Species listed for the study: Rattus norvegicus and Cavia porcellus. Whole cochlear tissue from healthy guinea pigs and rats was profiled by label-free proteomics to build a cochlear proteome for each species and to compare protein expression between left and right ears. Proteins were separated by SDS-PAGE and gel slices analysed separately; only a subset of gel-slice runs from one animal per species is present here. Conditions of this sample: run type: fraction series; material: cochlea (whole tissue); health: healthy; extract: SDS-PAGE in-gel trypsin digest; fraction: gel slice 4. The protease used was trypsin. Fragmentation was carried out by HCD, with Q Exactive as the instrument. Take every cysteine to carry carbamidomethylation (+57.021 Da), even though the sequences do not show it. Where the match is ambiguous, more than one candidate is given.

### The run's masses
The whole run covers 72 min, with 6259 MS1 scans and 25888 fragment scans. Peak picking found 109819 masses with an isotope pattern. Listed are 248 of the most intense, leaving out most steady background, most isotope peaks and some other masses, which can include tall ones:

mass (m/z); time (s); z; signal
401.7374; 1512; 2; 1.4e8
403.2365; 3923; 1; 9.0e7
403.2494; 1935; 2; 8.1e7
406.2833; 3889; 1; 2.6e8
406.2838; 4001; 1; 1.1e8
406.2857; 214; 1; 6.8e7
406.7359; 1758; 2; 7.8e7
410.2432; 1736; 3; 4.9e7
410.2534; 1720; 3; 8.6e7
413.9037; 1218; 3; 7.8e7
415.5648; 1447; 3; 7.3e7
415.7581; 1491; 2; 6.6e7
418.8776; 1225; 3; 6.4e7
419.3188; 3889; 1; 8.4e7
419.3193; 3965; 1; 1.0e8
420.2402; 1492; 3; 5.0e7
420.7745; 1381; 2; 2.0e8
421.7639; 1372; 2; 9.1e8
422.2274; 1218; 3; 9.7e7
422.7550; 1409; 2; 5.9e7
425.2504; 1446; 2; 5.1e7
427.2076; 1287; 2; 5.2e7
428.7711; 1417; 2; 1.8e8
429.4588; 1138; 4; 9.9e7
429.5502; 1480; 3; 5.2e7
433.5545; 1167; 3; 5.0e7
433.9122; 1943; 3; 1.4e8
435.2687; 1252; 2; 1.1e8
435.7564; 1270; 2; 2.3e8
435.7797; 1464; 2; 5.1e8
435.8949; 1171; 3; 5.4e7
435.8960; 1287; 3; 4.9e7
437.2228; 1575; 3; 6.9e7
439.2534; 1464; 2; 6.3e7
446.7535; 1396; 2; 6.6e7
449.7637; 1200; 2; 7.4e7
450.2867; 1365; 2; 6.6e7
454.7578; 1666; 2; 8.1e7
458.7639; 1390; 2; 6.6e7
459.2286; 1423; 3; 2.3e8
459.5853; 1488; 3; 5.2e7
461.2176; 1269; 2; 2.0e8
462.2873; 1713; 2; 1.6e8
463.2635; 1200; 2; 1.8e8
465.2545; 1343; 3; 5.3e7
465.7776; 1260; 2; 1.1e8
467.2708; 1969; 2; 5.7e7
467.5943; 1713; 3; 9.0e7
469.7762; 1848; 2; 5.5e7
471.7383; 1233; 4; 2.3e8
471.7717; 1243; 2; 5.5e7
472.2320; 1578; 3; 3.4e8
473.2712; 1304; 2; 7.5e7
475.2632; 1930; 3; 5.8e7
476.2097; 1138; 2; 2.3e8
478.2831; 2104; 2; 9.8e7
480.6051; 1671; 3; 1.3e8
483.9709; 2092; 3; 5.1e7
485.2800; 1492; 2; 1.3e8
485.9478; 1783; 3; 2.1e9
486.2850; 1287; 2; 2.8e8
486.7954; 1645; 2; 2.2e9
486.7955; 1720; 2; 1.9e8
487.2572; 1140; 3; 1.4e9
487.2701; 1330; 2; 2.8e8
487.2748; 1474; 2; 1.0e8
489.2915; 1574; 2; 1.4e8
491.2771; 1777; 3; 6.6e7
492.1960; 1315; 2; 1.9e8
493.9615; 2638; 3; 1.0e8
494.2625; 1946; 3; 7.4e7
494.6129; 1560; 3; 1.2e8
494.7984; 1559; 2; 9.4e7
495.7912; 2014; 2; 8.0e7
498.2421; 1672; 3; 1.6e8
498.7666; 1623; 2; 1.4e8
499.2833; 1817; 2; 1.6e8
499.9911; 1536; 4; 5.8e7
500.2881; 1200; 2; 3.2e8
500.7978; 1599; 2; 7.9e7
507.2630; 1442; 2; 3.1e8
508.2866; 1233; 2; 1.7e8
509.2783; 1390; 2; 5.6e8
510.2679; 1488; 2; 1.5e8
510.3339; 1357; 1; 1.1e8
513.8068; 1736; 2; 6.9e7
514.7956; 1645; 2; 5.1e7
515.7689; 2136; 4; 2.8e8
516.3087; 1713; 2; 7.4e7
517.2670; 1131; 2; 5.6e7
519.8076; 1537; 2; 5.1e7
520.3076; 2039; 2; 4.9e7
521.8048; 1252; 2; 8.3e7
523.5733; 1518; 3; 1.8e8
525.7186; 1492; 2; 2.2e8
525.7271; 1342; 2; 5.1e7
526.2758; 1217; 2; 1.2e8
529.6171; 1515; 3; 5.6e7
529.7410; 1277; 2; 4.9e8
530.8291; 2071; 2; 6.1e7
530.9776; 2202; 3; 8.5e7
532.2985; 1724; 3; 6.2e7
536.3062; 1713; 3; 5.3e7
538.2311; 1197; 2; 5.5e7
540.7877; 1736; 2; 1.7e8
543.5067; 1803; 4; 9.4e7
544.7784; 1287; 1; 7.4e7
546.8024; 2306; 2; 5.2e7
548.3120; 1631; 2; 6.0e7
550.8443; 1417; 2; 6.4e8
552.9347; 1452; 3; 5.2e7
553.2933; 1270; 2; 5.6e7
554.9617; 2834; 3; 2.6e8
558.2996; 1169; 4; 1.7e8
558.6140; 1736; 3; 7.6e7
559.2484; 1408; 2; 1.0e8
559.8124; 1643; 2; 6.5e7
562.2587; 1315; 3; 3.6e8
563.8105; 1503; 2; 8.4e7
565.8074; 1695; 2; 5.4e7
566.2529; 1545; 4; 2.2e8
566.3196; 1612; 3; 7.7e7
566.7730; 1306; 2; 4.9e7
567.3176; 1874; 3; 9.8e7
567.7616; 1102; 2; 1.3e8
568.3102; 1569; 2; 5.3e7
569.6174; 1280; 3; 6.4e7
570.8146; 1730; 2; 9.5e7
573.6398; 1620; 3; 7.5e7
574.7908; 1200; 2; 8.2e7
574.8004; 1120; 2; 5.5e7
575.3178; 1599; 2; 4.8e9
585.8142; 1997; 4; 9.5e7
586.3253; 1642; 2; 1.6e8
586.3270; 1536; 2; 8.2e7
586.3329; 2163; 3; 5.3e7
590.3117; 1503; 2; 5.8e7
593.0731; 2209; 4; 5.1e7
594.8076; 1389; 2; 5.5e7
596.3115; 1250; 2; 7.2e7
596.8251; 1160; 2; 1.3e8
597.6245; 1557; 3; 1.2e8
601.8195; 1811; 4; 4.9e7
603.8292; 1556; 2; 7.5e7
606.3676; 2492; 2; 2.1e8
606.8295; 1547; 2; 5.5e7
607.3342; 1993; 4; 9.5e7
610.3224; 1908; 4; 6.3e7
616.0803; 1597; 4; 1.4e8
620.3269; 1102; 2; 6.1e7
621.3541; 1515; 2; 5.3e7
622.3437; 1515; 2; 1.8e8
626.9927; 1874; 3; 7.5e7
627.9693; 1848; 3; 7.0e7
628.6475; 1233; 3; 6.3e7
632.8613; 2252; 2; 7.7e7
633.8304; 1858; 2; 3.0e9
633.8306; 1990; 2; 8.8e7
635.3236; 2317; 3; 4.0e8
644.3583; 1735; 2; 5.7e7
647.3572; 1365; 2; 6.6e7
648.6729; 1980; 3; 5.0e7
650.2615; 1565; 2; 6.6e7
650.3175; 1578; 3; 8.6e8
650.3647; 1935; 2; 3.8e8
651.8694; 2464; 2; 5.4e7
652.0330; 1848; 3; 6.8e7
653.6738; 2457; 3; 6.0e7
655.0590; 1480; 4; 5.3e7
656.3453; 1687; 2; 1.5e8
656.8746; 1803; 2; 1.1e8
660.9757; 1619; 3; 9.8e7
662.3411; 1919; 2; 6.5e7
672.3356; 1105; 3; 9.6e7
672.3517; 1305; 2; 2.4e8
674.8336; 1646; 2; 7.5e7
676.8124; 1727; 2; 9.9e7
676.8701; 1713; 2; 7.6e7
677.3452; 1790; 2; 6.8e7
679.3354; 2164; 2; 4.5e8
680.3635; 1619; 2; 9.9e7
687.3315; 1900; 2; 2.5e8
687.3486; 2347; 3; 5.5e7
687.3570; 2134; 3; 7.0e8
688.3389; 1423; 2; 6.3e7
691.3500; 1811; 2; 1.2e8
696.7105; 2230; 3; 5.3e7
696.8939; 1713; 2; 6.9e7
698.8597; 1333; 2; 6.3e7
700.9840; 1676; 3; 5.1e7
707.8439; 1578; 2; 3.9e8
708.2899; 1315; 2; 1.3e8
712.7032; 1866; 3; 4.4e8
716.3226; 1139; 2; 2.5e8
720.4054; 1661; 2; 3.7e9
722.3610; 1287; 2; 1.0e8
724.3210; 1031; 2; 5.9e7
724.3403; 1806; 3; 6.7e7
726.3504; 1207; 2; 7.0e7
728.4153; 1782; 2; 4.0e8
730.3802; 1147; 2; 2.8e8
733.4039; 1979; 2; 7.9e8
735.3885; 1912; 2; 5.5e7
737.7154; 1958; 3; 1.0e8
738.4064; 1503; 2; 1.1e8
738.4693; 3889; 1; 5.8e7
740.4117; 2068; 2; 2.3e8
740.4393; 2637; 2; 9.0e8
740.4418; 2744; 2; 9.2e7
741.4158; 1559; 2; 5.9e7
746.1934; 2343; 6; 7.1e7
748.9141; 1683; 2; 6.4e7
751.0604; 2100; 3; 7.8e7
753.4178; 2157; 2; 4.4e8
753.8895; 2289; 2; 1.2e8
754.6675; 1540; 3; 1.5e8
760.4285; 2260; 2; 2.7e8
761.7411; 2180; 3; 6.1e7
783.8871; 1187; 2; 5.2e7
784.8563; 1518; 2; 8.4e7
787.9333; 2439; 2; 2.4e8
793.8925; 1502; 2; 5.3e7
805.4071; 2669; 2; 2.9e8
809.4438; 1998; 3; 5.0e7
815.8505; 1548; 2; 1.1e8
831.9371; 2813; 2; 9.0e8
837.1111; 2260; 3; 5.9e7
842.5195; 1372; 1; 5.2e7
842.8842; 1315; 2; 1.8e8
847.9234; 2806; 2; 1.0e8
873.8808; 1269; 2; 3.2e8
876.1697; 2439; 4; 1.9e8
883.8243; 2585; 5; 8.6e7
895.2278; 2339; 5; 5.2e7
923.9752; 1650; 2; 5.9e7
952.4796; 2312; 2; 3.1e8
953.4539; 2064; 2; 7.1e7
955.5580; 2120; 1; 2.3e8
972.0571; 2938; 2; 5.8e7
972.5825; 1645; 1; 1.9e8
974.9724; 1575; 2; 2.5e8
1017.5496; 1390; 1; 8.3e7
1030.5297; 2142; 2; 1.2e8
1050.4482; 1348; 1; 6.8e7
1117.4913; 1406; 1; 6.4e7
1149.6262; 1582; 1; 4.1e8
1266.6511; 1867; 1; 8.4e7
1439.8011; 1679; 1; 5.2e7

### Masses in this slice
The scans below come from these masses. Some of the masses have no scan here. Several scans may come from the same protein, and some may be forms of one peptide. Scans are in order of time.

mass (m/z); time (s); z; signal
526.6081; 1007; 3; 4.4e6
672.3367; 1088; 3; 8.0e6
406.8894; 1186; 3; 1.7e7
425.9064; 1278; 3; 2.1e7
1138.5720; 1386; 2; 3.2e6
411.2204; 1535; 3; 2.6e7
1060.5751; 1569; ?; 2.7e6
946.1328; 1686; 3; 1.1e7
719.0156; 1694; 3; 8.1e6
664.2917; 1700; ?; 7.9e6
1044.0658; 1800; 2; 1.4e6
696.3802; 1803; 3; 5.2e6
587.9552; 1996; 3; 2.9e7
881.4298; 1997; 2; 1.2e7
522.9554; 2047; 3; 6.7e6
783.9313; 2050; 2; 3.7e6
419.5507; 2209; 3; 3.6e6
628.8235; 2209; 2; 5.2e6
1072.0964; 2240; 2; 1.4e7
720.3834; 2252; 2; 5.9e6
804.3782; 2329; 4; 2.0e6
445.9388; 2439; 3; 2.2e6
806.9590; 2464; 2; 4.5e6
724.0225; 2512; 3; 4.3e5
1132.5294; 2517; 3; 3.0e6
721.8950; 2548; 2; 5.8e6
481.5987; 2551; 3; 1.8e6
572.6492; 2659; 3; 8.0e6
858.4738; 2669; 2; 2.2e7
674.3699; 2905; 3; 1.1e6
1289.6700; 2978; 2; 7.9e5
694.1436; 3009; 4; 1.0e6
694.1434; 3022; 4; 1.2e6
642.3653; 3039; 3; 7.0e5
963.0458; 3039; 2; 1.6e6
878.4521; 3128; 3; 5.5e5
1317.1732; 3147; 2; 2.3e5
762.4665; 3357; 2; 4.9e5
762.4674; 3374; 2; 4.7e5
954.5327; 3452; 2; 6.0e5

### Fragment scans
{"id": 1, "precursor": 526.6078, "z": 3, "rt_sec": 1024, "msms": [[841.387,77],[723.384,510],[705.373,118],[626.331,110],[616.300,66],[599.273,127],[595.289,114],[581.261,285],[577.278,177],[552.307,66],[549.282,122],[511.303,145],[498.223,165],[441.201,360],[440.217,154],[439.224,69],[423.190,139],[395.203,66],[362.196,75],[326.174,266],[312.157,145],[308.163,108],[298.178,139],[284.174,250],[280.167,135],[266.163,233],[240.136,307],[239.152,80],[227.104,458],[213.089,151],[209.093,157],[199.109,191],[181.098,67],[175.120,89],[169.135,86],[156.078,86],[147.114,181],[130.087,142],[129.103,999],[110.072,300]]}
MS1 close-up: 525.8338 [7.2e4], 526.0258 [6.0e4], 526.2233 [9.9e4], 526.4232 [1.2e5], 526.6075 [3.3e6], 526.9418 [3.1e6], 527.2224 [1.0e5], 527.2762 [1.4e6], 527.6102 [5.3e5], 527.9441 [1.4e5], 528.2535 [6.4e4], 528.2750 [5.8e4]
Proposed peptide: no reliable match

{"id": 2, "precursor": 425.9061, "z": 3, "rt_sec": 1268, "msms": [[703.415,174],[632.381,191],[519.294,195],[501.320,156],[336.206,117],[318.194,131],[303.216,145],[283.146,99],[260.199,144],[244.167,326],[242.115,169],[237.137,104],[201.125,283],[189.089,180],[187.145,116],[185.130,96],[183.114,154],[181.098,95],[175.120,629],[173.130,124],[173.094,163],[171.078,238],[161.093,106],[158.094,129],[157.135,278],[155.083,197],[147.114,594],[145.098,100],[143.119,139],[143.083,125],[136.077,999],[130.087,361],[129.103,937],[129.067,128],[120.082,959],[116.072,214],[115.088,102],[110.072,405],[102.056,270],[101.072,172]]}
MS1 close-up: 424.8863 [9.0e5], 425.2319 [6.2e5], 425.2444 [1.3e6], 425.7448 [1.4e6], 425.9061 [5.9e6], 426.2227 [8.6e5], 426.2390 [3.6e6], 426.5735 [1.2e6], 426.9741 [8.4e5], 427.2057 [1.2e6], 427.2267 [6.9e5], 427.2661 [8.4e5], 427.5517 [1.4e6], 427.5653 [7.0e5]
Proposed peptide: EAALSTALSEKR
P(correct): 0.90
What each peak is: 102.056 [a(1)], 158.094 [y(1)-NH3], 173.094 [a(2)], 175.120 [y(1)], 303.216 [y(2)], 519.294 [y(4)], 632.381 [y(5)], 703.415 [y(6)]

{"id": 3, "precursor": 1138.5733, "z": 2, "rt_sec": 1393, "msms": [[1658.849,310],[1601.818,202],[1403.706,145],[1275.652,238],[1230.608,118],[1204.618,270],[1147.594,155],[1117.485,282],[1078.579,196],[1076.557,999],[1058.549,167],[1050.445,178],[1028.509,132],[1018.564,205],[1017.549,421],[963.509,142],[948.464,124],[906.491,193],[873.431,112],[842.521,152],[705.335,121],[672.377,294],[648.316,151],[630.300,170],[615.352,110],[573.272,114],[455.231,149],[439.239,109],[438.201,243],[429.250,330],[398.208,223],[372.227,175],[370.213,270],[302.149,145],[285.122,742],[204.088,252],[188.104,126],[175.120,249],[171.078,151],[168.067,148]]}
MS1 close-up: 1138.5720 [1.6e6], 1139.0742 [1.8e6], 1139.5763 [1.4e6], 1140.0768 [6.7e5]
Proposed peptide: GYP(+15.99)GNIGPTGAAGAP(+15.99)GPHGSVGPAGK
P(correct): 0.70
Alternative assignments: something else, 0.30
What each peak is: 171.078 [internal P(+15.99)G], 285.122 [internal P(+15.99)GN], 372.227 [y(4)], 398.208 [internal P(+15.99)GNI], 429.250 [y(5)], 455.231 [internal P(+15.99)GNIG], 615.352 [y(7)], 672.377 [y(8)], 906.491 [y(10)], 963.509 [y(11)], 1058.549 [y(12)-H2O], 1076.557 [y(12)], 1147.594 [y(13)], 1204.618 [y(14)], 1275.652 [y(15)], 1403.706 [y(17)], 1601.818 [y(19)], 1658.849 [y(20)]

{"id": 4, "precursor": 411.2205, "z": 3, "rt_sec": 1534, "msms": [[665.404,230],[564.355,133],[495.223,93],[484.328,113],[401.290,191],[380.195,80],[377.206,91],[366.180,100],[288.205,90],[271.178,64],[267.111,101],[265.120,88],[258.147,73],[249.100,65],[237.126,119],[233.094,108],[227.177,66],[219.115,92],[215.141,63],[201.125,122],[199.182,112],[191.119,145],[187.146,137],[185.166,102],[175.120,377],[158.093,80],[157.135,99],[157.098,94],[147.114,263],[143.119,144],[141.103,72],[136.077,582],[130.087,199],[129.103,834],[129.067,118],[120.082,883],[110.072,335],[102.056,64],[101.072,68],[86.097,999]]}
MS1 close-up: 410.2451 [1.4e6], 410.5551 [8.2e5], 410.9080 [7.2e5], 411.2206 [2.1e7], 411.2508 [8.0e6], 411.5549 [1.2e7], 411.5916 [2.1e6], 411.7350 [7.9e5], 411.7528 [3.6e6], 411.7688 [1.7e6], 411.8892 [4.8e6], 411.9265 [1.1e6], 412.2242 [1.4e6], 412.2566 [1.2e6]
Proposed peptide: TNYDIEHVIK
P(correct): 0.60
Alternative assignments: something else, 0.40
What each peak is: 86.097 [imm. L/I], 102.056 [imm. E], 110.072 [imm. H], 129.103 [y(1)-H2O], 130.087 [y(1)-NH3], 136.077 [imm. Y], 147.114 [y(1)], 366.180 [internal EHV], 380.195 [internal IEH], 495.223 [internal DIEH]

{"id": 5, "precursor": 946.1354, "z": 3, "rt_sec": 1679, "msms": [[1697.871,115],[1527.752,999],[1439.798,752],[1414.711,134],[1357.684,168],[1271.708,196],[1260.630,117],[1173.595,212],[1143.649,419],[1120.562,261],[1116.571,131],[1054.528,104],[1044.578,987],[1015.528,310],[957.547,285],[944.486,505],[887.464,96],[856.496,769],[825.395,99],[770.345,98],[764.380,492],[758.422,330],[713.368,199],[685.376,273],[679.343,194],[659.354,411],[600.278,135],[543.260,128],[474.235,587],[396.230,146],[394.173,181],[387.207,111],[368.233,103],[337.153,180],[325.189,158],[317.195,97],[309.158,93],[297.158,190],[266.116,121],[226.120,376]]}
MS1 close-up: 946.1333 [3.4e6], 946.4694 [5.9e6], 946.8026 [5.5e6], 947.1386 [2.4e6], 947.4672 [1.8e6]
Proposed peptide: GEQGPAGPP(+15.99)GFQGLP(+15.99)GPSGTAGEVGKP(+15.99)GER
P(correct): 0.35
Alternative assignments: something else, 0.65
What each peak is: 226.120 [internal GPA], 474.235 [y(4)], 543.260 [internal PP(+15.99)GFQ], 659.354 [y(6)], 679.343 [y(14)^2], 758.422 [y(7)], 764.380 [y(16)^2], 887.464 [y(8)], 944.486 [y(9)], 1015.528 [y(10)], 1116.571 [y(11)], 1120.562 [y(23)^2], 1173.595 [y(12)], 1260.630 [y(13)], 1357.684 [y(14)], 1414.711 [y(15)], 1527.752 [y(16)], 1697.871 [y(18)]

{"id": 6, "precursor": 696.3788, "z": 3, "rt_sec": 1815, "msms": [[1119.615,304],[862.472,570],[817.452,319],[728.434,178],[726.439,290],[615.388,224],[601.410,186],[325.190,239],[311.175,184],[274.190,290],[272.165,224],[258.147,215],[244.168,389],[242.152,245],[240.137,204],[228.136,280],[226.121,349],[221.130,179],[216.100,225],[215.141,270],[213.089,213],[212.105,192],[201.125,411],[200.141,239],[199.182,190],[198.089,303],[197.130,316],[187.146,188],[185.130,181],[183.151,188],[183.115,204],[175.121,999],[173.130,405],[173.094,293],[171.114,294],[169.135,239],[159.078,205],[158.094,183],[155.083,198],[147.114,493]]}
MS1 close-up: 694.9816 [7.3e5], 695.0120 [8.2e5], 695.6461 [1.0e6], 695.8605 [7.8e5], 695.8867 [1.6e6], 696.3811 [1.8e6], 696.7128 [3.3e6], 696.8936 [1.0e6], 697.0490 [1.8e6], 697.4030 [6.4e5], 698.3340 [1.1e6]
Proposed peptide: GTGLTAVAVQEDKSDVIEVR
P(correct): 0.90
What each peak is: 158.094 [y(1)-NH3], 159.078 [b(2)], 175.121 [y(1)], 198.089 [b(3)-H2O], 216.100 [b(3)], 242.152 [internal AVA], 272.165 [internal TGL], 274.190 [y(2)], 311.175 [b(4)-H2O], 615.388 [y(5)], 817.452 [y(7)]

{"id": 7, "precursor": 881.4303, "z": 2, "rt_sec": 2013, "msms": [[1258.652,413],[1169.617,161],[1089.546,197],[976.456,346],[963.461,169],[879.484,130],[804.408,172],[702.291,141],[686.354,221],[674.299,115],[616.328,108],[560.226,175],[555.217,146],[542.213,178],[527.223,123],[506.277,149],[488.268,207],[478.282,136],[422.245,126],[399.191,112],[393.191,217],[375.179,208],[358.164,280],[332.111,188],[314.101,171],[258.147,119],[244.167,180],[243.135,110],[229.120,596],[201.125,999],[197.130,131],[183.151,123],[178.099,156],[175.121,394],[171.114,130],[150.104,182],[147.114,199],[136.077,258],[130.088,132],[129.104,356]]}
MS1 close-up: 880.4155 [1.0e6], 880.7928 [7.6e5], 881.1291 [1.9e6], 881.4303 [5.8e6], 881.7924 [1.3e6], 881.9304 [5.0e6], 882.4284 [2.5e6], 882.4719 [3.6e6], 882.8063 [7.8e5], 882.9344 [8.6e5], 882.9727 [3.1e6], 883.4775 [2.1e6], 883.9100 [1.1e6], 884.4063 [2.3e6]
Proposed peptide: DLESDIIGDTSGHFQK
P(correct): 0.99
What each peak is: 129.104 [y(1)-H2O], 130.088 [y(1)-NH3], 147.114 [y(1)], 171.114 [internal IG], 201.125 [a(2)], 229.120 [b(2)], 243.135 [internal LE], 258.147 [y(2)-NH3], 314.101 [internal ESD-H2O], 332.111 [internal ESD], 358.164 [b(3)], 422.245 [y(3)], 542.213 [b(5)-H2O], 560.226 [b(5)], 616.328 [y(5)], 804.408 [y(7)], 976.456 [y(9)], 1089.546 [y(10)]

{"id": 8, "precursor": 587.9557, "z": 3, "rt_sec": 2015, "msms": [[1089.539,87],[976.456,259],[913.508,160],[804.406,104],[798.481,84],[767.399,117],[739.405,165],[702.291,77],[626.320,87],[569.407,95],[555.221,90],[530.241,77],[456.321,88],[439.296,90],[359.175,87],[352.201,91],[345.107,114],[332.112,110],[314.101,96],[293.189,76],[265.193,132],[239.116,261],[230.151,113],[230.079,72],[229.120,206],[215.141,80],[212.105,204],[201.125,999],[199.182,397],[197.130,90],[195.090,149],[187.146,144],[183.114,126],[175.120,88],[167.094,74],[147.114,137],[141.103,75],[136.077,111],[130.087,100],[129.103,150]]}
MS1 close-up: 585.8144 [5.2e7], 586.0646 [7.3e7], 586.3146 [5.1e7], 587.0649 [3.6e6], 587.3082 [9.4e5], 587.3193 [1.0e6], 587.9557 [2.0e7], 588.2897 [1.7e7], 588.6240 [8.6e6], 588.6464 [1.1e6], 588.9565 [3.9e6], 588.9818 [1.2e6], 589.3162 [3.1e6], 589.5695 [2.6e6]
Same neutral mass as scan 7, in a different charge state and at about the same time. Recurring here: scan 7's b(2), y(1), y(7), y(9) and y(10).
Proposed peptide: DLESDIIGDTSGHFQK
P(correct): 0.90
What each peak is: 129.103 [y(1)-H2O], 130.087 [y(1)-NH3], 147.114 [y(1)], 201.125 [a(2)], 229.120 [b(2)], 314.101 [internal ESD-H2O], 332.112 [internal ESD], 804.406 [y(7)], 976.456 [y(9)], 1089.539 [y(10)]

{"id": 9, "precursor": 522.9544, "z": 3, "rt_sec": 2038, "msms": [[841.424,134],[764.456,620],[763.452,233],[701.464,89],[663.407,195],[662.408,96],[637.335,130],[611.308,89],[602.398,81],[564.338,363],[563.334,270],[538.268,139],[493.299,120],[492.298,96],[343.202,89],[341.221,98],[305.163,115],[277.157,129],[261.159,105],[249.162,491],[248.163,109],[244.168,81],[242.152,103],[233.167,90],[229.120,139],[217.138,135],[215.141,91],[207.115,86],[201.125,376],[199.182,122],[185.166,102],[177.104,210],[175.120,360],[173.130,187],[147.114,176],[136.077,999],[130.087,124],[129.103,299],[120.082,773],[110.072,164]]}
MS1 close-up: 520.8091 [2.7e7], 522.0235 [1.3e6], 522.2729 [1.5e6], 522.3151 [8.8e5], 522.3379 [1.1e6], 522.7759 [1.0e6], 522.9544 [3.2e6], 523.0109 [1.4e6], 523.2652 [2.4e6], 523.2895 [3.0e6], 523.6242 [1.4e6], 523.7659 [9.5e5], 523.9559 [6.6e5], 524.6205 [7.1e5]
Proposed peptide: KPWNVAFLAYETK
P(correct): 0.90
What each peak is: 120.082 [imm. F], 129.103 [y(1)-H2O], 130.087 [y(1)-NH3], 136.077 [imm. Y], 147.114 [y(1)], 248.163 [y(2)], 611.308 [y(5)]

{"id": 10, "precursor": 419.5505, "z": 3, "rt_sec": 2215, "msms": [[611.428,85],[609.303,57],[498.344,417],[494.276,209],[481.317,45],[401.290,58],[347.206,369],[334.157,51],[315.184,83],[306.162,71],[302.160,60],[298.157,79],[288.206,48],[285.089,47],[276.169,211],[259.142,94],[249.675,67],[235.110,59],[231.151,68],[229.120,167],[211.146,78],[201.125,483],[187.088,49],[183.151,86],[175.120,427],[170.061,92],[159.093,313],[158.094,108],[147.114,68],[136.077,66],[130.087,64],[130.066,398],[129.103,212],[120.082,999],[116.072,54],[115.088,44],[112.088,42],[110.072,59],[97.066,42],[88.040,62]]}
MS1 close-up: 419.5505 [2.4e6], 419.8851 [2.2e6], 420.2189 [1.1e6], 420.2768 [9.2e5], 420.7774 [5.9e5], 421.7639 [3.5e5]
Proposed peptide: KWFWDFATR
P(correct): 0.99
What each peak is: 88.040 [imm. D], 112.088 [imm. R-NH3], 120.082 [imm. F], 158.094 [b(2)^2], 159.093 [imm. W], 175.120 [y(1)], 259.142 [y(2)-NH3], 276.169 [y(2)], 298.157 [b(2)-NH3], 306.162 [internal WF-CO], 315.184 [b(2)], 334.157 [internal WF], 347.206 [y(3)], 494.276 [y(4)], 609.303 [y(5)]

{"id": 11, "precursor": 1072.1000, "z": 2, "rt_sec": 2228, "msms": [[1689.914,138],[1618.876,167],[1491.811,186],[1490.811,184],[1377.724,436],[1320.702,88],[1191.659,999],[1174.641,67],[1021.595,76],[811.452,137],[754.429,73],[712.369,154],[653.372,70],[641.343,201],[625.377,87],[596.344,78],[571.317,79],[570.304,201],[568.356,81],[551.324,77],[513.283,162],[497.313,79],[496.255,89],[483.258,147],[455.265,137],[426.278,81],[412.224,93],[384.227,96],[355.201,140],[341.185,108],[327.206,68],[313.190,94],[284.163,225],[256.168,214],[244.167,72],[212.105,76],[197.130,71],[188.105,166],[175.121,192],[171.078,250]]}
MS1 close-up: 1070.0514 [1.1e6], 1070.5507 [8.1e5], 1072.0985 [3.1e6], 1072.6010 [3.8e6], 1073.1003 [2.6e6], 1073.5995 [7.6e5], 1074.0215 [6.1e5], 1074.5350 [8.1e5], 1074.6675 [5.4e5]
Proposed peptide: GLP(+15.99)GIAGALGEP(+15.99)GPLGIAGPP(+15.99)GAR
P(correct): 0.65
Alternative assignments: something else, 0.35
What each peak is: 171.078 [internal P(+15.99)G], 175.121 [y(1)], 256.168 [a(3)], 284.163 [b(3)], 313.190 [a(4)], 341.185 [b(4)], 355.201 [internal P(+15.99)GIA], 412.224 [internal P(+15.99)GIAG], 483.258 [internal P(+15.99)GIAGA], 496.255 [y(5)-NH3], 513.283 [y(5)], 551.324 [internal P(+15.99)GPLGI], 570.304 [y(6)], 625.377 [a(8)], 641.343 [y(7)], 653.372 [b(8)], 754.429 [y(8)], 811.452 [y(9)], 1021.595 [y(11)], 1174.641 [y(13)-NH3], 1191.659 [y(13)], 1320.702 [y(14)], 1377.724 [y(15)], 1490.811 [y(16)], 1491.811 [y(16) isotope], 1618.876 [y(18)], 1689.914 [y(19)]

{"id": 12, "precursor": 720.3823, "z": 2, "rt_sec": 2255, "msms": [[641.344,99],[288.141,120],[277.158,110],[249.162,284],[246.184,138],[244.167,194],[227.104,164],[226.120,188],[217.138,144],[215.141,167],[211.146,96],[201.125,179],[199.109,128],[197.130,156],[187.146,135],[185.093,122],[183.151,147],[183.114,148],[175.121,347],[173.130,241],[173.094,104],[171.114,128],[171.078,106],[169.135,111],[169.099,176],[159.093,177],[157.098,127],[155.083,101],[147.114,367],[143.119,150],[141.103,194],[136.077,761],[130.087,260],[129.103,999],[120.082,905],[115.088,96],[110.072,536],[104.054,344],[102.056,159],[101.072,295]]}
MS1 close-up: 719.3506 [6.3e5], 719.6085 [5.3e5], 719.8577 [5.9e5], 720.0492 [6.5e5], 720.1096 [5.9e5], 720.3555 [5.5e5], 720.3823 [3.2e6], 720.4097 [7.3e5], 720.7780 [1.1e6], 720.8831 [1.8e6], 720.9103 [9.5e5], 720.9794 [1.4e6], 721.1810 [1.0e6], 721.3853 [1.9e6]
Proposed peptide: GVMLTTTFLDDVK
P(correct): 0.90
What each peak is: 104.054 [imm. M], 120.082 [imm. F], 129.103 [a(2)], 130.087 [y(1)-NH3], 147.114 [y(1)], 157.098 [b(2)], 246.184 [y(2)], 288.141 [b(3)]

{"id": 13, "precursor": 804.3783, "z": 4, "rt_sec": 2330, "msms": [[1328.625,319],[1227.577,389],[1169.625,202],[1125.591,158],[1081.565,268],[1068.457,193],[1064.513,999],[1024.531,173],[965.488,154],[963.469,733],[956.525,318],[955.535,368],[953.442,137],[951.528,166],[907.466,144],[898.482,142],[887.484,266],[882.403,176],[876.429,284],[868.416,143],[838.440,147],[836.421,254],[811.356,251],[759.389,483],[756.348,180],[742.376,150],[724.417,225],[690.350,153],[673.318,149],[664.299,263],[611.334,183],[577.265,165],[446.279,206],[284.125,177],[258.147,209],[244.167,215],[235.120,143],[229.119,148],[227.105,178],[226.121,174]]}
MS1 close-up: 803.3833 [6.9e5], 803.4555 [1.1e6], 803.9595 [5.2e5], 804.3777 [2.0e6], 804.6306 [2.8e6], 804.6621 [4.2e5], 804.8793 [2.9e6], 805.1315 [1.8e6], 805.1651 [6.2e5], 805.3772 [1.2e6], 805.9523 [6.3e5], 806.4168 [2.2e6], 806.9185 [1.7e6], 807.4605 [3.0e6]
Proposed peptide: DGWHSWPIAHHWPQGPSAVDAAFSWDEK
P(correct): 0.60
Alternative assignments: something else, 0.40
What each peak is: 258.147 [y(2)-H2O], 577.265 [y(4)], 664.299 [y(5)], 882.403 [y(7)], 953.442 [y(8)], 1068.457 [y(9)]

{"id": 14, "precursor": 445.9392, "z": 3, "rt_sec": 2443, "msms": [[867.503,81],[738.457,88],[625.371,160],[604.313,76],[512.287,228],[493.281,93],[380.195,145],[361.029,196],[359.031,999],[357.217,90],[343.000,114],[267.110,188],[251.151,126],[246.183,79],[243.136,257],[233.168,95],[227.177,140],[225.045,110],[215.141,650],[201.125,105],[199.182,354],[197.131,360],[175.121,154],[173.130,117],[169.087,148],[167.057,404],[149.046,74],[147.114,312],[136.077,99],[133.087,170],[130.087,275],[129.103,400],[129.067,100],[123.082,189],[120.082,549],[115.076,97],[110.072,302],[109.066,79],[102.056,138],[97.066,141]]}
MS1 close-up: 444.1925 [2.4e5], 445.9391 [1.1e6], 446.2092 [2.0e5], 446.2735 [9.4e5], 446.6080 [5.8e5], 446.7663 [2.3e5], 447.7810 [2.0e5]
Proposed peptide: ELLLEILHEVK
P(correct): 0.99
What each peak is: 102.056 [a(1)], 110.072 [imm. H], 129.103 [y(1)-H2O], 130.087 [y(1)-NH3], 147.114 [y(1)], 215.141 [a(2)], 243.136 [b(2)], 246.183 [y(2)], 357.217 [y(3)-H2O], 380.195 [internal LHE], 493.281 [internal EILH], 512.287 [y(4)], 625.371 [y(5)], 738.457 [y(6)], 867.503 [y(7)]

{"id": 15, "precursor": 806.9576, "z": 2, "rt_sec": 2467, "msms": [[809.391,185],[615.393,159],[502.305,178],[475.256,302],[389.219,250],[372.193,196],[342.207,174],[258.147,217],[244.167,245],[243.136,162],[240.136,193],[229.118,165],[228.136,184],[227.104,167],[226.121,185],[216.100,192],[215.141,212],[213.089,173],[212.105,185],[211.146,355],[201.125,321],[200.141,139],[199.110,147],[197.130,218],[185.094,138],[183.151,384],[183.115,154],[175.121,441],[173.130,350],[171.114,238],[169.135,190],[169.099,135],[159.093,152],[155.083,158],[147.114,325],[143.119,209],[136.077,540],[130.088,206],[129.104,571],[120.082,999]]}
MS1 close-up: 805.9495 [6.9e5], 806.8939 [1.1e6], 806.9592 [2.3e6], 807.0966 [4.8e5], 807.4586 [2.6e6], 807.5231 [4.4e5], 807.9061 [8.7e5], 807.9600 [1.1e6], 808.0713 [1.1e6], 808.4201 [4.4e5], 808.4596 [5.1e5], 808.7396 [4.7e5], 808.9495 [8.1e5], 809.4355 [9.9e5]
Proposed peptide: VADGSQVLEVLLNQK
P(correct): 0.90
What each peak is: 129.104 [y(1)-H2O], 130.088 [y(1)-NH3], 143.119 [a(2)], 147.114 [y(1)], 171.114 [b(2)], 258.147 [a(3)], 372.193 [y(3)-NH3], 389.219 [y(3)], 502.305 [y(4)], 615.393 [y(5)]

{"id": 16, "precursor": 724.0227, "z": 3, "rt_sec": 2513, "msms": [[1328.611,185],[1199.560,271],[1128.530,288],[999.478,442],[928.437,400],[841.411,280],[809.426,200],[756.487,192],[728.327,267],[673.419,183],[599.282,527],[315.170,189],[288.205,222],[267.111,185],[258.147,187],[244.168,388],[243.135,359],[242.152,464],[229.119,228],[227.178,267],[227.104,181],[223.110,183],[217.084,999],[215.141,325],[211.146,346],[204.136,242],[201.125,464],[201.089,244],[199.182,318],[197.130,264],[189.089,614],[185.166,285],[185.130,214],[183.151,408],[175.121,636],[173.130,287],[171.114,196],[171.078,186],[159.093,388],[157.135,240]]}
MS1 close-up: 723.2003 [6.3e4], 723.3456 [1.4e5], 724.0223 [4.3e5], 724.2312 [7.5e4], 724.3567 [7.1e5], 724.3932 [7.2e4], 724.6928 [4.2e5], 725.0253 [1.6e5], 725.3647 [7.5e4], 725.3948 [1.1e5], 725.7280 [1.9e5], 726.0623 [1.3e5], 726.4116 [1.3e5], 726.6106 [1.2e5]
Proposed peptide: SELQAALEEAEASLEHEEGK
P(correct): 0.99
What each peak is: 189.089 [a(2)], 204.136 [y(2)], 217.084 [b(2)], 315.170 [y(3)-H2O], 599.282 [y(5)], 728.327 [y(6)], 841.411 [y(7)], 928.437 [y(8)], 999.478 [y(9)], 1128.530 [y(10)], 1199.560 [y(11)], 1328.611 [y(12)]

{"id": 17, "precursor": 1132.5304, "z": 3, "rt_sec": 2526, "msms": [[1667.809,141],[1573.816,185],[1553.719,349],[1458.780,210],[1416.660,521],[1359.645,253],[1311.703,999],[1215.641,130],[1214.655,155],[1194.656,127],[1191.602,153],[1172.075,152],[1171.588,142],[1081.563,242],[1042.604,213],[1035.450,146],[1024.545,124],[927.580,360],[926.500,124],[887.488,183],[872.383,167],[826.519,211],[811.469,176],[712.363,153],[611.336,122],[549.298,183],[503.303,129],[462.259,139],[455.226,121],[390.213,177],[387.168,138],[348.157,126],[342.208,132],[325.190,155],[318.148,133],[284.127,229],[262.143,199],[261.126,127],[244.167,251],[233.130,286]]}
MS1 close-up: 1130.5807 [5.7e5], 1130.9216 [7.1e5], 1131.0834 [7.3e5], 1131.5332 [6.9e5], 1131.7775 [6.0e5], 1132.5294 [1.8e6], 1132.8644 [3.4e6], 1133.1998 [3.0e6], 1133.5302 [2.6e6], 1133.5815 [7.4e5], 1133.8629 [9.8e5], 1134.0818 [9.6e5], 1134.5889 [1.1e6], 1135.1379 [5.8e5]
Proposed peptide: SLGPYSCSSN(+0.98)GPNLFFIHGPNLYCYSSIDK
P(correct): 0.65
Alternative assignments: SLGPYSCSSNGPN(+0.98)LFFIHGPNLYCYSSIDK, 0.15; something else, 0.20
Same sequence; the site is what is uncertain.
What each peak is, assuming the first: 262.143 [y(2)], 318.148 [internal GPY], 325.190 [internal PNL], 348.157 [internal PYS], 462.259 [y(4)], 549.298 [y(5)], 712.363 [y(6)], 872.383 [y(7)], 1035.450 [y(8)], 1171.588 [y(20)^2], 1172.075 [b(22)-H2O^2], 1359.645 [y(11)], 1416.660 [y(12)], 1553.719 [y(13)]

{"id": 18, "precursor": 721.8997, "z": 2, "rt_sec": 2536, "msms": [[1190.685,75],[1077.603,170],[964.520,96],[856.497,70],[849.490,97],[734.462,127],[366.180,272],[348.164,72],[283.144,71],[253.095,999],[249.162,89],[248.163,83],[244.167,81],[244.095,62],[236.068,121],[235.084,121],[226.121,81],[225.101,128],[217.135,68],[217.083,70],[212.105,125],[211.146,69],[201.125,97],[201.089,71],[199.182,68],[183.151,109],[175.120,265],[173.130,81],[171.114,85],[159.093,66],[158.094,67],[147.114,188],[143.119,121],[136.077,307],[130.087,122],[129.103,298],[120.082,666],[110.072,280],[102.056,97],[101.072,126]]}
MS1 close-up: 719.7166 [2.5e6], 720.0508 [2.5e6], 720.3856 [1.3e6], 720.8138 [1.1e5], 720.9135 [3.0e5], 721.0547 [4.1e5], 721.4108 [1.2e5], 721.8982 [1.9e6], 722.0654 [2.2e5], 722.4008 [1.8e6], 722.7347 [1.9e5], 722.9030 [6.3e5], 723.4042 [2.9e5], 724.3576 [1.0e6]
Proposed peptide: DHIIDDVISFIR
P(correct): 0.99
What each peak is: 110.072 [imm. H], 120.082 [imm. F], 158.094 [y(1)-NH3], 173.130 [internal IS-CO], 175.120 [y(1)], 201.125 [internal IS], 225.101 [a(2)], 235.084 [b(2)-H2O], 253.095 [b(2)], 366.180 [b(3)], 734.462 [y(6)], 849.490 [y(7)], 964.520 [y(8)], 1077.603 [y(9)], 1190.685 [y(10)]

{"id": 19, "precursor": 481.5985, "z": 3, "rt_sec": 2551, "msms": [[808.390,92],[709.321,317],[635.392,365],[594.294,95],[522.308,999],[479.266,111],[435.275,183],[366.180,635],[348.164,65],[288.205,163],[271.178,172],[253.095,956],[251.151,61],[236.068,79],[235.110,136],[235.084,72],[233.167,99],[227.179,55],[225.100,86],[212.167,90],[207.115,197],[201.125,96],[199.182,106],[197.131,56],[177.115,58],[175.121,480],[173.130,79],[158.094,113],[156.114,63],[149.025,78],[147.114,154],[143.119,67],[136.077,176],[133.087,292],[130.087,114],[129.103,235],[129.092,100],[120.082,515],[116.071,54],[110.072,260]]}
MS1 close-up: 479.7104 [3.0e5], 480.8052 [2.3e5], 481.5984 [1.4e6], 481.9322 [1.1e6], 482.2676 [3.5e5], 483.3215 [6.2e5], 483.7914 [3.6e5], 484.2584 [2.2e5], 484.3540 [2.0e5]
Same neutral mass as scan 18, in a different charge state and at about the same time. Recurring here: that scan's b(2), b(3) and y(1).
Proposed peptide: DHIIDDVISFIR
P(correct): 0.99
What each peak is: 110.072 [imm. H], 120.082 [imm. F], 158.094 [y(1)-NH3], 173.130 [internal IS-CO], 175.121 [y(1)], 199.182 [internal II-CO], 201.125 [internal IS], 207.115 [internal SF-CO], 225.100 [a(2)], 227.179 [internal II], 235.084 [b(2)-H2O], 235.110 [internal SF], 251.151 [internal HI], 253.095 [b(2)], 271.178 [y(2)-NH3], 288.205 [y(2)], 366.180 [b(3)], 435.275 [y(3)], 479.266 [b(4)], 522.308 [y(4)], 594.294 [b(5)], 635.392 [y(5)], 709.321 [b(6)], 808.390 [b(7)]

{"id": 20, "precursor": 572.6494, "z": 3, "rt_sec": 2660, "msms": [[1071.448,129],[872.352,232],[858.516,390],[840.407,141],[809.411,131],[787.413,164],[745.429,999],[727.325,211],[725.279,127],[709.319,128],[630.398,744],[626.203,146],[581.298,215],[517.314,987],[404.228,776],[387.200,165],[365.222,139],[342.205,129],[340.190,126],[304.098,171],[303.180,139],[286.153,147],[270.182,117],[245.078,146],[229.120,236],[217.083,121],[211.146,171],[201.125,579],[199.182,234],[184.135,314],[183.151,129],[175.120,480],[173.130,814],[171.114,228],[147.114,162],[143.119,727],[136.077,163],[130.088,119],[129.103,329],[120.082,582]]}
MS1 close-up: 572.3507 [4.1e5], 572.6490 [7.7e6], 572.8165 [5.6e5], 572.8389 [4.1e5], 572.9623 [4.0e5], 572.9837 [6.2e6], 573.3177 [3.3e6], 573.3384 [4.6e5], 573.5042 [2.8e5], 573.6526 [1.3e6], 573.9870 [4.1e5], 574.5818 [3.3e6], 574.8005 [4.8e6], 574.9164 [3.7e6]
Proposed peptide: GIGTDEATIIDIITQR
P(correct): 0.99
What each peak is: 143.119 [a(2)], 171.114 [b(2)], 175.120 [y(1)], 201.125 [internal ID-CO], 217.083 [internal TD], 229.120 [internal ID], 245.078 [internal DE], 286.153 [y(2)-NH3], 303.180 [y(2)], 342.205 [internal IID], 387.200 [y(3)-NH3], 404.228 [y(3)], 517.314 [y(4)], 630.398 [y(5)], 727.325 [b(8)-H2O], 745.429 [y(6)], 858.516 [y(7)]

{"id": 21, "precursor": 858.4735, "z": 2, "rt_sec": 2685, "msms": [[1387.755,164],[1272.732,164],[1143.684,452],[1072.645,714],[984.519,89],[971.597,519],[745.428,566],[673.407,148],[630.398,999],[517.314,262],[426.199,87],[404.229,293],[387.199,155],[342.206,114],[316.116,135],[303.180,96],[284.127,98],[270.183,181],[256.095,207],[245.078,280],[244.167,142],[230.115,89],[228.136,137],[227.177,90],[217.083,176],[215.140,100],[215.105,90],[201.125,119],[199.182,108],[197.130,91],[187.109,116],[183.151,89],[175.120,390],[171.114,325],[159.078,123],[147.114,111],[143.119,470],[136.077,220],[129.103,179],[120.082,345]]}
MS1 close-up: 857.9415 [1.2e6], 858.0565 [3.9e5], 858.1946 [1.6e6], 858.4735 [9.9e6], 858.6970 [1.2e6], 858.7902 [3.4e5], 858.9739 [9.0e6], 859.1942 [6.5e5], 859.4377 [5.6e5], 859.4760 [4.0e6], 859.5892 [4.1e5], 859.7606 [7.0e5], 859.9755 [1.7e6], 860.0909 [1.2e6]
Same neutral mass as scan 20, in a different charge state and at about the same time. Shared peaks include scan 20's b(2), y(1), y(2), y(3), y(4), y(5) and y(6).
Proposed peptide: GIGTDEATIIDIITQR
P(correct): 0.99
What each peak is: 143.119 [a(2)], 159.078 [internal GT], 171.114 [b(2)], 175.120 [y(1)], 197.130 [internal TI-H2O], 199.182 [internal II-CO], 215.140 [internal TI], 217.083 [internal TD], 227.177 [internal II], 228.136 [b(3)], 230.115 [internal TQ], 245.078 [internal DE], 303.180 [y(2)], 316.116 [internal DEA], 342.206 [internal IID], 387.199 [y(3)-NH3], 404.229 [y(3)], 426.199 [b(5)-H2O], 517.314 [y(4)], 630.398 [y(5)], 745.428 [y(6)], 971.597 [y(8)], 1072.645 [y(9)], 1143.684 [y(10)], 1272.732 [y(11)], 1387.755 [y(12)]

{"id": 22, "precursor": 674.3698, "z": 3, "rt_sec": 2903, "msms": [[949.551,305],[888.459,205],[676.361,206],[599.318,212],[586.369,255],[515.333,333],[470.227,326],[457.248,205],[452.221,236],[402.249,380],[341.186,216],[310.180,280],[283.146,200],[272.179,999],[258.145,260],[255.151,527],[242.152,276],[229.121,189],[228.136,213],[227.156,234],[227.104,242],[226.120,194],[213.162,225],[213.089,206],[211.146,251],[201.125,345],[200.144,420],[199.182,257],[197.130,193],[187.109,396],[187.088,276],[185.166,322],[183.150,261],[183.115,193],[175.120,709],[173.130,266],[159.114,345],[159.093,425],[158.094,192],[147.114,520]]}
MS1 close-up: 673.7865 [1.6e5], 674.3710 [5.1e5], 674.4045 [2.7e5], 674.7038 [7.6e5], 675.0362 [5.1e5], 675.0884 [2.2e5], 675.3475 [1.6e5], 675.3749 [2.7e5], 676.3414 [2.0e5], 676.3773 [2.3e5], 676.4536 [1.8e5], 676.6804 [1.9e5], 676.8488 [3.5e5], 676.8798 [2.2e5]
Proposed peptide: WIPDKEILQALDAAFYK
P(correct): 0.90
What each peak is: 147.114 [y(1)], 159.093 [imm. W], 272.179 [a(2)], 310.180 [y(2)], 457.248 [y(3)], 470.227 [internal PDKE], 599.318 [y(5)]

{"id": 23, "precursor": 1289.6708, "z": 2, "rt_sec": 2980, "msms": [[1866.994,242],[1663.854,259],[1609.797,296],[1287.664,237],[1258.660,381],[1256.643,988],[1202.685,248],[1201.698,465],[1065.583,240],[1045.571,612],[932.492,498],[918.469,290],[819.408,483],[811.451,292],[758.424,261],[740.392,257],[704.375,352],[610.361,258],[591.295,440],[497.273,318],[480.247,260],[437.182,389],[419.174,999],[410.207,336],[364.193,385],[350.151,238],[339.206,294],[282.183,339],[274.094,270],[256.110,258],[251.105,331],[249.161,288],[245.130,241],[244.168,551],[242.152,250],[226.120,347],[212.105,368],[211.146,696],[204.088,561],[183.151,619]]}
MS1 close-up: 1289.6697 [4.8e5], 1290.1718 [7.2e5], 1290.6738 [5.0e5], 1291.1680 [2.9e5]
Proposed peptide: WSYLYPLATNIPNTGFFTFTPK
P(correct): 0.60
Alternative assignments: something else, 0.40
What each peak is: 244.168 [y(2)], 256.110 [b(2)-H2O], 282.183 [internal PLA], 419.174 [b(3)-H2O], 437.182 [b(3)], 497.273 [internal PLATN], 740.392 [y(6)], 819.408 [y(15)-H2O^2], 1256.643 [y(11)]

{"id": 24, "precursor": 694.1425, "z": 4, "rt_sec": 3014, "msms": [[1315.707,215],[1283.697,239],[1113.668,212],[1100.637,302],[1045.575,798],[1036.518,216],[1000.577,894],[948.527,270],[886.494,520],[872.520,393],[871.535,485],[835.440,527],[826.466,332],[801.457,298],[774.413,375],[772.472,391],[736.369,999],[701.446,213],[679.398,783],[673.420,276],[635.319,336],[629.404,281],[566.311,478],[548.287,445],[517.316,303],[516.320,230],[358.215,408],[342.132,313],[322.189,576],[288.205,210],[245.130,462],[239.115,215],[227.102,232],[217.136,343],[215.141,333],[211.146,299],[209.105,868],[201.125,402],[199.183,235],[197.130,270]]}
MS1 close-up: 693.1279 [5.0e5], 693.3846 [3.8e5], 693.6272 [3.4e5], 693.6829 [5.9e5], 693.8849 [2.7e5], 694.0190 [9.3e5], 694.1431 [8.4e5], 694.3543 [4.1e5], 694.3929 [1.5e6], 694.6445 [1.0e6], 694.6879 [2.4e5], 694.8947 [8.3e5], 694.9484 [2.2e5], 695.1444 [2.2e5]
Proposed peptide: HAPFLLFLSLLHTHTPLVTSPEFR
P(correct): 0.99
What each peak is: 201.125 [internal LS], 209.105 [b(2)], 211.146 [internal PL], 217.136 [internal PF-CO], 227.102 [internal PE], 239.115 [internal HT], 245.130 [internal PF], 322.189 [y(2)], 358.215 [internal PFL], 548.287 [y(4)], 566.311 [b(5)], 635.319 [y(5)], 679.398 [b(6)], 736.369 [y(6)], 826.466 [b(7)], 835.440 [y(7)], 948.527 [y(8)], 1045.575 [y(9)]
Looks chimeric with: GNTLEEILEVLR, 2+, precursor 693.39. Ions: 288.205 [y(2)], 516.320 [y(4)], 629.404 [y(5)], 871.535 [y(7)], 1000.577 [y(8)]

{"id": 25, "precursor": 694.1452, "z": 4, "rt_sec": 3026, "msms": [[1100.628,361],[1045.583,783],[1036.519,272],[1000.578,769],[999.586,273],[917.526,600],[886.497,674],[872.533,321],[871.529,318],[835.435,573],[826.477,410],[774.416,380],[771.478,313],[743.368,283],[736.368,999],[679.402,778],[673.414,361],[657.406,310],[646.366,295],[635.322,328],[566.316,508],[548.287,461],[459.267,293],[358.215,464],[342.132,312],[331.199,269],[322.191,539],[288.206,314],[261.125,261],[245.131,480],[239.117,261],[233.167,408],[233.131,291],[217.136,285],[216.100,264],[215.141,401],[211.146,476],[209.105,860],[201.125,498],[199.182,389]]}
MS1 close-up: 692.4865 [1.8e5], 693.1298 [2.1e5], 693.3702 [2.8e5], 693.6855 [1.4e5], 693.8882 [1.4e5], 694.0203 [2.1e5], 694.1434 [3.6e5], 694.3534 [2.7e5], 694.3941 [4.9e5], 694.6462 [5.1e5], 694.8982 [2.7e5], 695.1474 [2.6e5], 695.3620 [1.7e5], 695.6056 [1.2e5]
The same precursor as scan 24 and at about the same time. Shared peaks include scan 24's b(6), b(7), y(2), y(4), y(5), y(6), y(7) and y(9).
Proposed peptide: HAPFLLFLSLLHTHTPLVTSPEFR
P(correct): 0.90
What each peak is: 209.105 [b(2)], 322.191 [y(2)], 331.199 [b(6)-H2O^2], 358.215 [internal PFL], 548.287 [y(4)], 566.316 [b(5)], 635.322 [y(5)], 679.402 [b(6)], 736.368 [y(6)], 826.477 [b(7)], 835.435 [y(7)], 1045.583 [y(9)]

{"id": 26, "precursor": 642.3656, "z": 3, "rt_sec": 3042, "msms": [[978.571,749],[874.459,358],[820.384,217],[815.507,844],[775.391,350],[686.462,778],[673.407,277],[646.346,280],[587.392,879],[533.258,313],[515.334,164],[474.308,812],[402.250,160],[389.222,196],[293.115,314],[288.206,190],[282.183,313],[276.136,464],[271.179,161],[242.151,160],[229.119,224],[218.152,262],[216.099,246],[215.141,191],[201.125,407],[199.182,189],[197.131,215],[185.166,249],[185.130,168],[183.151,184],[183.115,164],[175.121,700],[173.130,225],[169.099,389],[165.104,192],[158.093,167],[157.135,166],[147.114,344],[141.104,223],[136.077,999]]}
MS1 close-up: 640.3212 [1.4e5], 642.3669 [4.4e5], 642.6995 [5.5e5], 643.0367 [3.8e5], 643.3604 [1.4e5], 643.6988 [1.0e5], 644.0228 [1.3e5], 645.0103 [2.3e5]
Proposed peptide: QLSQSLLPAIVELAEDAK
P(correct): 0.90
What each peak is: 147.114 [y(1)], 201.125 [y(2)-NH3], 218.152 [y(2)], 242.151 [b(2)], 533.258 [y(5)], 646.346 [y(6)], 775.391 [y(7)], 874.459 [y(8)]

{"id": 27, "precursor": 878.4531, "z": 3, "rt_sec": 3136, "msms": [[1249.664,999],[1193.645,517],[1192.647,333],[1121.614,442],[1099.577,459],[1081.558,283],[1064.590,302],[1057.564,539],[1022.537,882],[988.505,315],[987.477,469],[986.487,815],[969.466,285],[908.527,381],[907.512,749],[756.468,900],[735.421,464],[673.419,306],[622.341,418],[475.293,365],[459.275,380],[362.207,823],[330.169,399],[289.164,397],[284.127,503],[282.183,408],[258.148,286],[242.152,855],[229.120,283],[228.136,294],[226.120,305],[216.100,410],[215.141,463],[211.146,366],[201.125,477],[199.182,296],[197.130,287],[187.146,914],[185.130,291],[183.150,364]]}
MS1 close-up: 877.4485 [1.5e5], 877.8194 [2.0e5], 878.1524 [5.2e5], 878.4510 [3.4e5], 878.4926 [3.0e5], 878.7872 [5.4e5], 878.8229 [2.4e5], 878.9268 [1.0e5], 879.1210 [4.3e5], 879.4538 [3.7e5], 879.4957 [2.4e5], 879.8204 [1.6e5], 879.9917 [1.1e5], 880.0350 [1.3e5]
Proposed peptide: TIDVNDFINWASSLDDAPALISQK
P(correct): 0.90
What each peak is: 187.146 [a(2)], 197.130 [b(2)-H2O], 215.141 [b(2)], 258.148 [y(2)-NH3], 282.183 [internal PAL], 284.127 [internal DAP], 330.169 [b(3)], 362.207 [y(3)], 475.293 [y(4)], 756.468 [y(7)], 1057.564 [y(10)]
Looks chimeric with: LQLQTDSEALVALGAVDTALYAVGGR, 3+, precursor 877.81. Ions: 242.152 [b(2)], 289.164 [y(3)], 459.275 [y(5)], 622.341 [y(6)], 735.421 [y(7)], 907.512 [y(9)], 986.487 [b(9)], 1022.537 [y(10)], 1099.577 [b(10)], 1192.647 [y(12)], 1249.664 [y(13)]

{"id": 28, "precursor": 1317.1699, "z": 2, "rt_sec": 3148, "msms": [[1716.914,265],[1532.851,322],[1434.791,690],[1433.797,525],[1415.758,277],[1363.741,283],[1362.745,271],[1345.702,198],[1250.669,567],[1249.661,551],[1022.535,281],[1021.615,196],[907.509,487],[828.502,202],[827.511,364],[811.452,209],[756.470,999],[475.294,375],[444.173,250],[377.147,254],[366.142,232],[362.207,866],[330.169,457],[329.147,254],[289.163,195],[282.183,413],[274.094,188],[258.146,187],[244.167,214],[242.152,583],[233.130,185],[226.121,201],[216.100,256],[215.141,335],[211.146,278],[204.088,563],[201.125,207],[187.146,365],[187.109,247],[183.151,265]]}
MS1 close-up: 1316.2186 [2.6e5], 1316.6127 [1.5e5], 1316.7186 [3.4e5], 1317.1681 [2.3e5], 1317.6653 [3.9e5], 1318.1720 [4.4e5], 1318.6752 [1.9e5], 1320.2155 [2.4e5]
Same neutral mass as scan 27, in a different charge state and at about the same time. Shared peaks include that scan's b(2), b(3), y(3), y(4) and y(7).
Proposed peptide: TIDVNDFINWASSLDDAPALISQK
P(correct): 0.90
What each peak is: 187.146 [a(2)], 215.141 [b(2)], 258.146 [y(2)-NH3], 282.183 [internal PAL], 329.147 [internal DVN], 330.169 [b(3)], 362.207 [y(3)], 377.147 [internal NDF], 475.294 [y(4)], 756.470 [y(7)], 827.511 [y(8)], 1415.758 [y(14)]

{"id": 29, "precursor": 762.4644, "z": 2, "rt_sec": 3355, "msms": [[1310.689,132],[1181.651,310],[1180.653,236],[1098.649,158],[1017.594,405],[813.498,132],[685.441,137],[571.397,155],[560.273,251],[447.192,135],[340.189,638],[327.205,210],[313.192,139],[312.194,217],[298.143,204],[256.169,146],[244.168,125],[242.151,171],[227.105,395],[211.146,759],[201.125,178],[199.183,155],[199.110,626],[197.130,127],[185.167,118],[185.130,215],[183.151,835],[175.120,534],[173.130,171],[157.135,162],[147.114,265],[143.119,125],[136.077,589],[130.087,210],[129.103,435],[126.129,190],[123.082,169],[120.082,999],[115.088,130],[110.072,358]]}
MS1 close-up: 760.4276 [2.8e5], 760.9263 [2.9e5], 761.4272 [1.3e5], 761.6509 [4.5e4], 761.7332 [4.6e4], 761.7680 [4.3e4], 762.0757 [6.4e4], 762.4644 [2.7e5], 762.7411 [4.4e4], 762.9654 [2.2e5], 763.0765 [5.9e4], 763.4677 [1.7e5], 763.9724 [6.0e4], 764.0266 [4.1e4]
Proposed peptide: ALAAVAVAIAALAWGR
P(correct): 0.90
What each peak is: 157.135 [a(2)], 175.120 [y(1)], 185.130 [b(2)], 256.169 [b(3)], 327.205 [b(4)], 1098.649 [y(11)]

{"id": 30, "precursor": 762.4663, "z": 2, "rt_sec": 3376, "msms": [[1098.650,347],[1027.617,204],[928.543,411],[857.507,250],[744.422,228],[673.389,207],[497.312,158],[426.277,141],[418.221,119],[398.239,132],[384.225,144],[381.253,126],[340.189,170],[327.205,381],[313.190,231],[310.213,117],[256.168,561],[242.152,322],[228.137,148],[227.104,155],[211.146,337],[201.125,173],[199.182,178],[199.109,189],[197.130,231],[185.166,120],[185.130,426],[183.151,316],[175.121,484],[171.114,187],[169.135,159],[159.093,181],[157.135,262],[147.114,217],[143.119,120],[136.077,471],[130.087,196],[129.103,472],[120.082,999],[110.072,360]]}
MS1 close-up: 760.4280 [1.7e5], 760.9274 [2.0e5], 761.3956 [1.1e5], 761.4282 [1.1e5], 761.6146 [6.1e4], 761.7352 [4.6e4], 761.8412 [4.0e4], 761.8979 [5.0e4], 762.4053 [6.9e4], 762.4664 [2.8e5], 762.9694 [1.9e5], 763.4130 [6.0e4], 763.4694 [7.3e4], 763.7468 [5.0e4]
Same precursor as scan 29 and at about the same time. Shared peaks include that scan's b(2), b(3), b(4), y(1) and y(11).
Proposed peptide: ALAAVAVAIAALAWGR
P(correct): 0.99
What each peak is: 143.119 [internal AV-CO], 157.135 [a(2)], 159.093 [imm. W], 171.114 [internal AV], 175.121 [y(1)], 185.130 [b(2)], 242.152 [internal AAV], 256.168 [b(3)], 313.190 [internal AAVA], 327.205 [b(4)], 418.221 [y(3)], 426.277 [b(5)], 497.312 [b(6)], 673.389 [y(6)], 744.422 [y(7)], 857.507 [y(8)], 928.543 [y(9)], 1027.617 [y(10)], 1098.650 [y(11)]

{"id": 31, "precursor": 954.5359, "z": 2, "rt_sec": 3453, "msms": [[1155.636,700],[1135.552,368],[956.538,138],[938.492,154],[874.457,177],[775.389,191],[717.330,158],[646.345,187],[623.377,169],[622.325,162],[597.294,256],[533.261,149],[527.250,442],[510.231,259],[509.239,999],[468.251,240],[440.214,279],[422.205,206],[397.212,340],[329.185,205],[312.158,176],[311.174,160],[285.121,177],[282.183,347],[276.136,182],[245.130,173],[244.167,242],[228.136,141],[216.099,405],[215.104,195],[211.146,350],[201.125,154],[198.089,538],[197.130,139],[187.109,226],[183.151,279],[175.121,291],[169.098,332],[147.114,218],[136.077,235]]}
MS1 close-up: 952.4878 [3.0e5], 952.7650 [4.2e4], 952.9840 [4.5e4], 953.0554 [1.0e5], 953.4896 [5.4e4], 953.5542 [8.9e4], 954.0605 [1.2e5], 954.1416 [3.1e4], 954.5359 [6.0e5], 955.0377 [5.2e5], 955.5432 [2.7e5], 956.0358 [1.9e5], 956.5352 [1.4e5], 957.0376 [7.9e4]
Against scan 26, this peptide measures about 17.02 Da lighter. The peaks in common include scan 26's y(1), y(5), y(6), y(7) and y(8).
Proposed peptide: (-17.03)-QLSQSLLPAIVELAEDAK
P(correct): 0.99
What each peak is: 147.114 [y(1)], 197.130 [a(2)], 201.125 [y(2)-NH3], 282.183 [internal LPA], 311.174 [internal LSQ-H2O], 312.158 [b(3)], 329.185 [internal LSQ], 422.205 [b(4)-H2O], 440.214 [b(4)], 509.239 [b(5)-H2O], 527.250 [b(5)], 533.261 [y(5)], 622.325 [b(6)-H2O], 623.377 [internal PAIVEL], 646.345 [y(6)], 775.389 [y(7)], 874.457 [y(8)], 1155.636 [y(11)]

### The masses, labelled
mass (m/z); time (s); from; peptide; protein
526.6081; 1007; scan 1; no label; -
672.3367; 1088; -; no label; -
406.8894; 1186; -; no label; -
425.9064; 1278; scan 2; EAALSTALSEKR; Lmna
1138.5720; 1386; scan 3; GYP(+15.99)GNIGPTGAAGAP(+15.99)GPHGSVGPAGK (uncertain); Col1a2, if the peptide is right
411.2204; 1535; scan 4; TNYDIEHVIK (uncertain); Anxa6, if the peptide is right
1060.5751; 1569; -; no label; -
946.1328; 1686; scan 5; GEQGPAGPP(+15.99)GFQGLP(+15.99)GPSGTAGEVGKP(+15.99)GER (only a guess); Col1a2, if the peptide is right
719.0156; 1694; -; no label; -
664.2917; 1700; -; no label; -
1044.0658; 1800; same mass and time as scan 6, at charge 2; GTGLTAVAVQEDKSDVIEVR; Susd2
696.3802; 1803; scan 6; GTGLTAVAVQEDKSDVIEVR; Susd2
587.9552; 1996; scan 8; DLESDIIGDTSGHFQK; Anxa6
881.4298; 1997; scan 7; DLESDIIGDTSGHFQK; Anxa6
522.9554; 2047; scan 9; KPWNVAFLAYETK; C9
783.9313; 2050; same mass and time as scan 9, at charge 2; KPWNVAFLAYETK; C9
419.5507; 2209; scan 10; KWFWDFATR; Hpx
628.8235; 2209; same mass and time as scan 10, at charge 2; KWFWDFATR; Hpx
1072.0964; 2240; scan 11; GLP(+15.99)GIAGALGEP(+15.99)GPLGIAGPP(+15.99)GAR (uncertain); a variant or close relative of Col1a2, if the peptide is right
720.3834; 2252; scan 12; GVMLTTTFLDDVK; C9
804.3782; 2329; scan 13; DGWHSWPIAHHWPQGPSAVDAAFSWDEK (uncertain); Hpx, if the peptide is right
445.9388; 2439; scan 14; ELLLEILHEVK; Ero1a
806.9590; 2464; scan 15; VADGSQVLEVLLNQK; Susd2
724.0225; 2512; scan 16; SELQAALEEAEASLEHEEGK; Myh1
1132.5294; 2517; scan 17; SLGPYSCSSN(+0.98)GPNLFFIHGPNLYCYSSIDK (uncertain); Hpx, if the peptide is right
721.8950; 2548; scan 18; DHIIDDVISFIR; C9
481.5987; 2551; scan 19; DHIIDDVISFIR; C9
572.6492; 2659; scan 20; GIGTDEATIIDIITQR; Anxa6
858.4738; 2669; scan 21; GIGTDEATIIDIITQR; Anxa6
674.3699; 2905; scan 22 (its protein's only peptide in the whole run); WIPDKEILQALDAAFYK; Ro60 (rests on one peptide)
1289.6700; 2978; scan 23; WSYLYPLATNIPNTGFFTFTPK (uncertain); Susd2, if the peptide is right
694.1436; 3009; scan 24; HAPFLLFLSLLHTHTPLVTSPEFR; Arsl
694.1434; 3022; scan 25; HAPFLLFLSLLHTHTPLVTSPEFR; Arsl
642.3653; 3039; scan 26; QLSQSLLPAIVELAEDAK; Ppp2r1a
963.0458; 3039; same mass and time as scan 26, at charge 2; QLSQSLLPAIVELAEDAK; Ppp2r1a
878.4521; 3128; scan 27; TIDVNDFINWASSLDDAPALISQK; C9
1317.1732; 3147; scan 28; TIDVNDFINWASSLDDAPALISQK; C9
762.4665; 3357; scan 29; ALAAVAVAIAALAWGR; Arsl
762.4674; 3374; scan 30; ALAAVAVAIAALAWGR; Arsl
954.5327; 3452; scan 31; (-17.03)-QLSQSLLPAIVELAEDAK; Ppp2r1a

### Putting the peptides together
- Scans 6 and 15: 2 peptides of Sushi domain containing 2 (Susd2, A0A0G2K0Q8). These scans cover residues 502-536 of its 825 residues. Scan 23 may belong here too.
- Scans 7, 8, 20 and 21: 2 peptides of Annexin A6 (Anxa6, P48037). These scans cover residues 141-156 and 378-393 of its 673 residues. Scan 4 may belong here too.
- Scans 9, 12, 18, 19, 27 and 28: 4 peptides of Complement component C9 (C9, Q62930). These scans cover residues 193-205, 314-326, 427-438 and 458-481 of its 554 residues.
- Scans 24, 25, 29 and 30: 2 peptides of Steryl-sulfatase (Arsl, Q32KK0). These scans cover residues 200-215 and 290-313 of its 611 residues.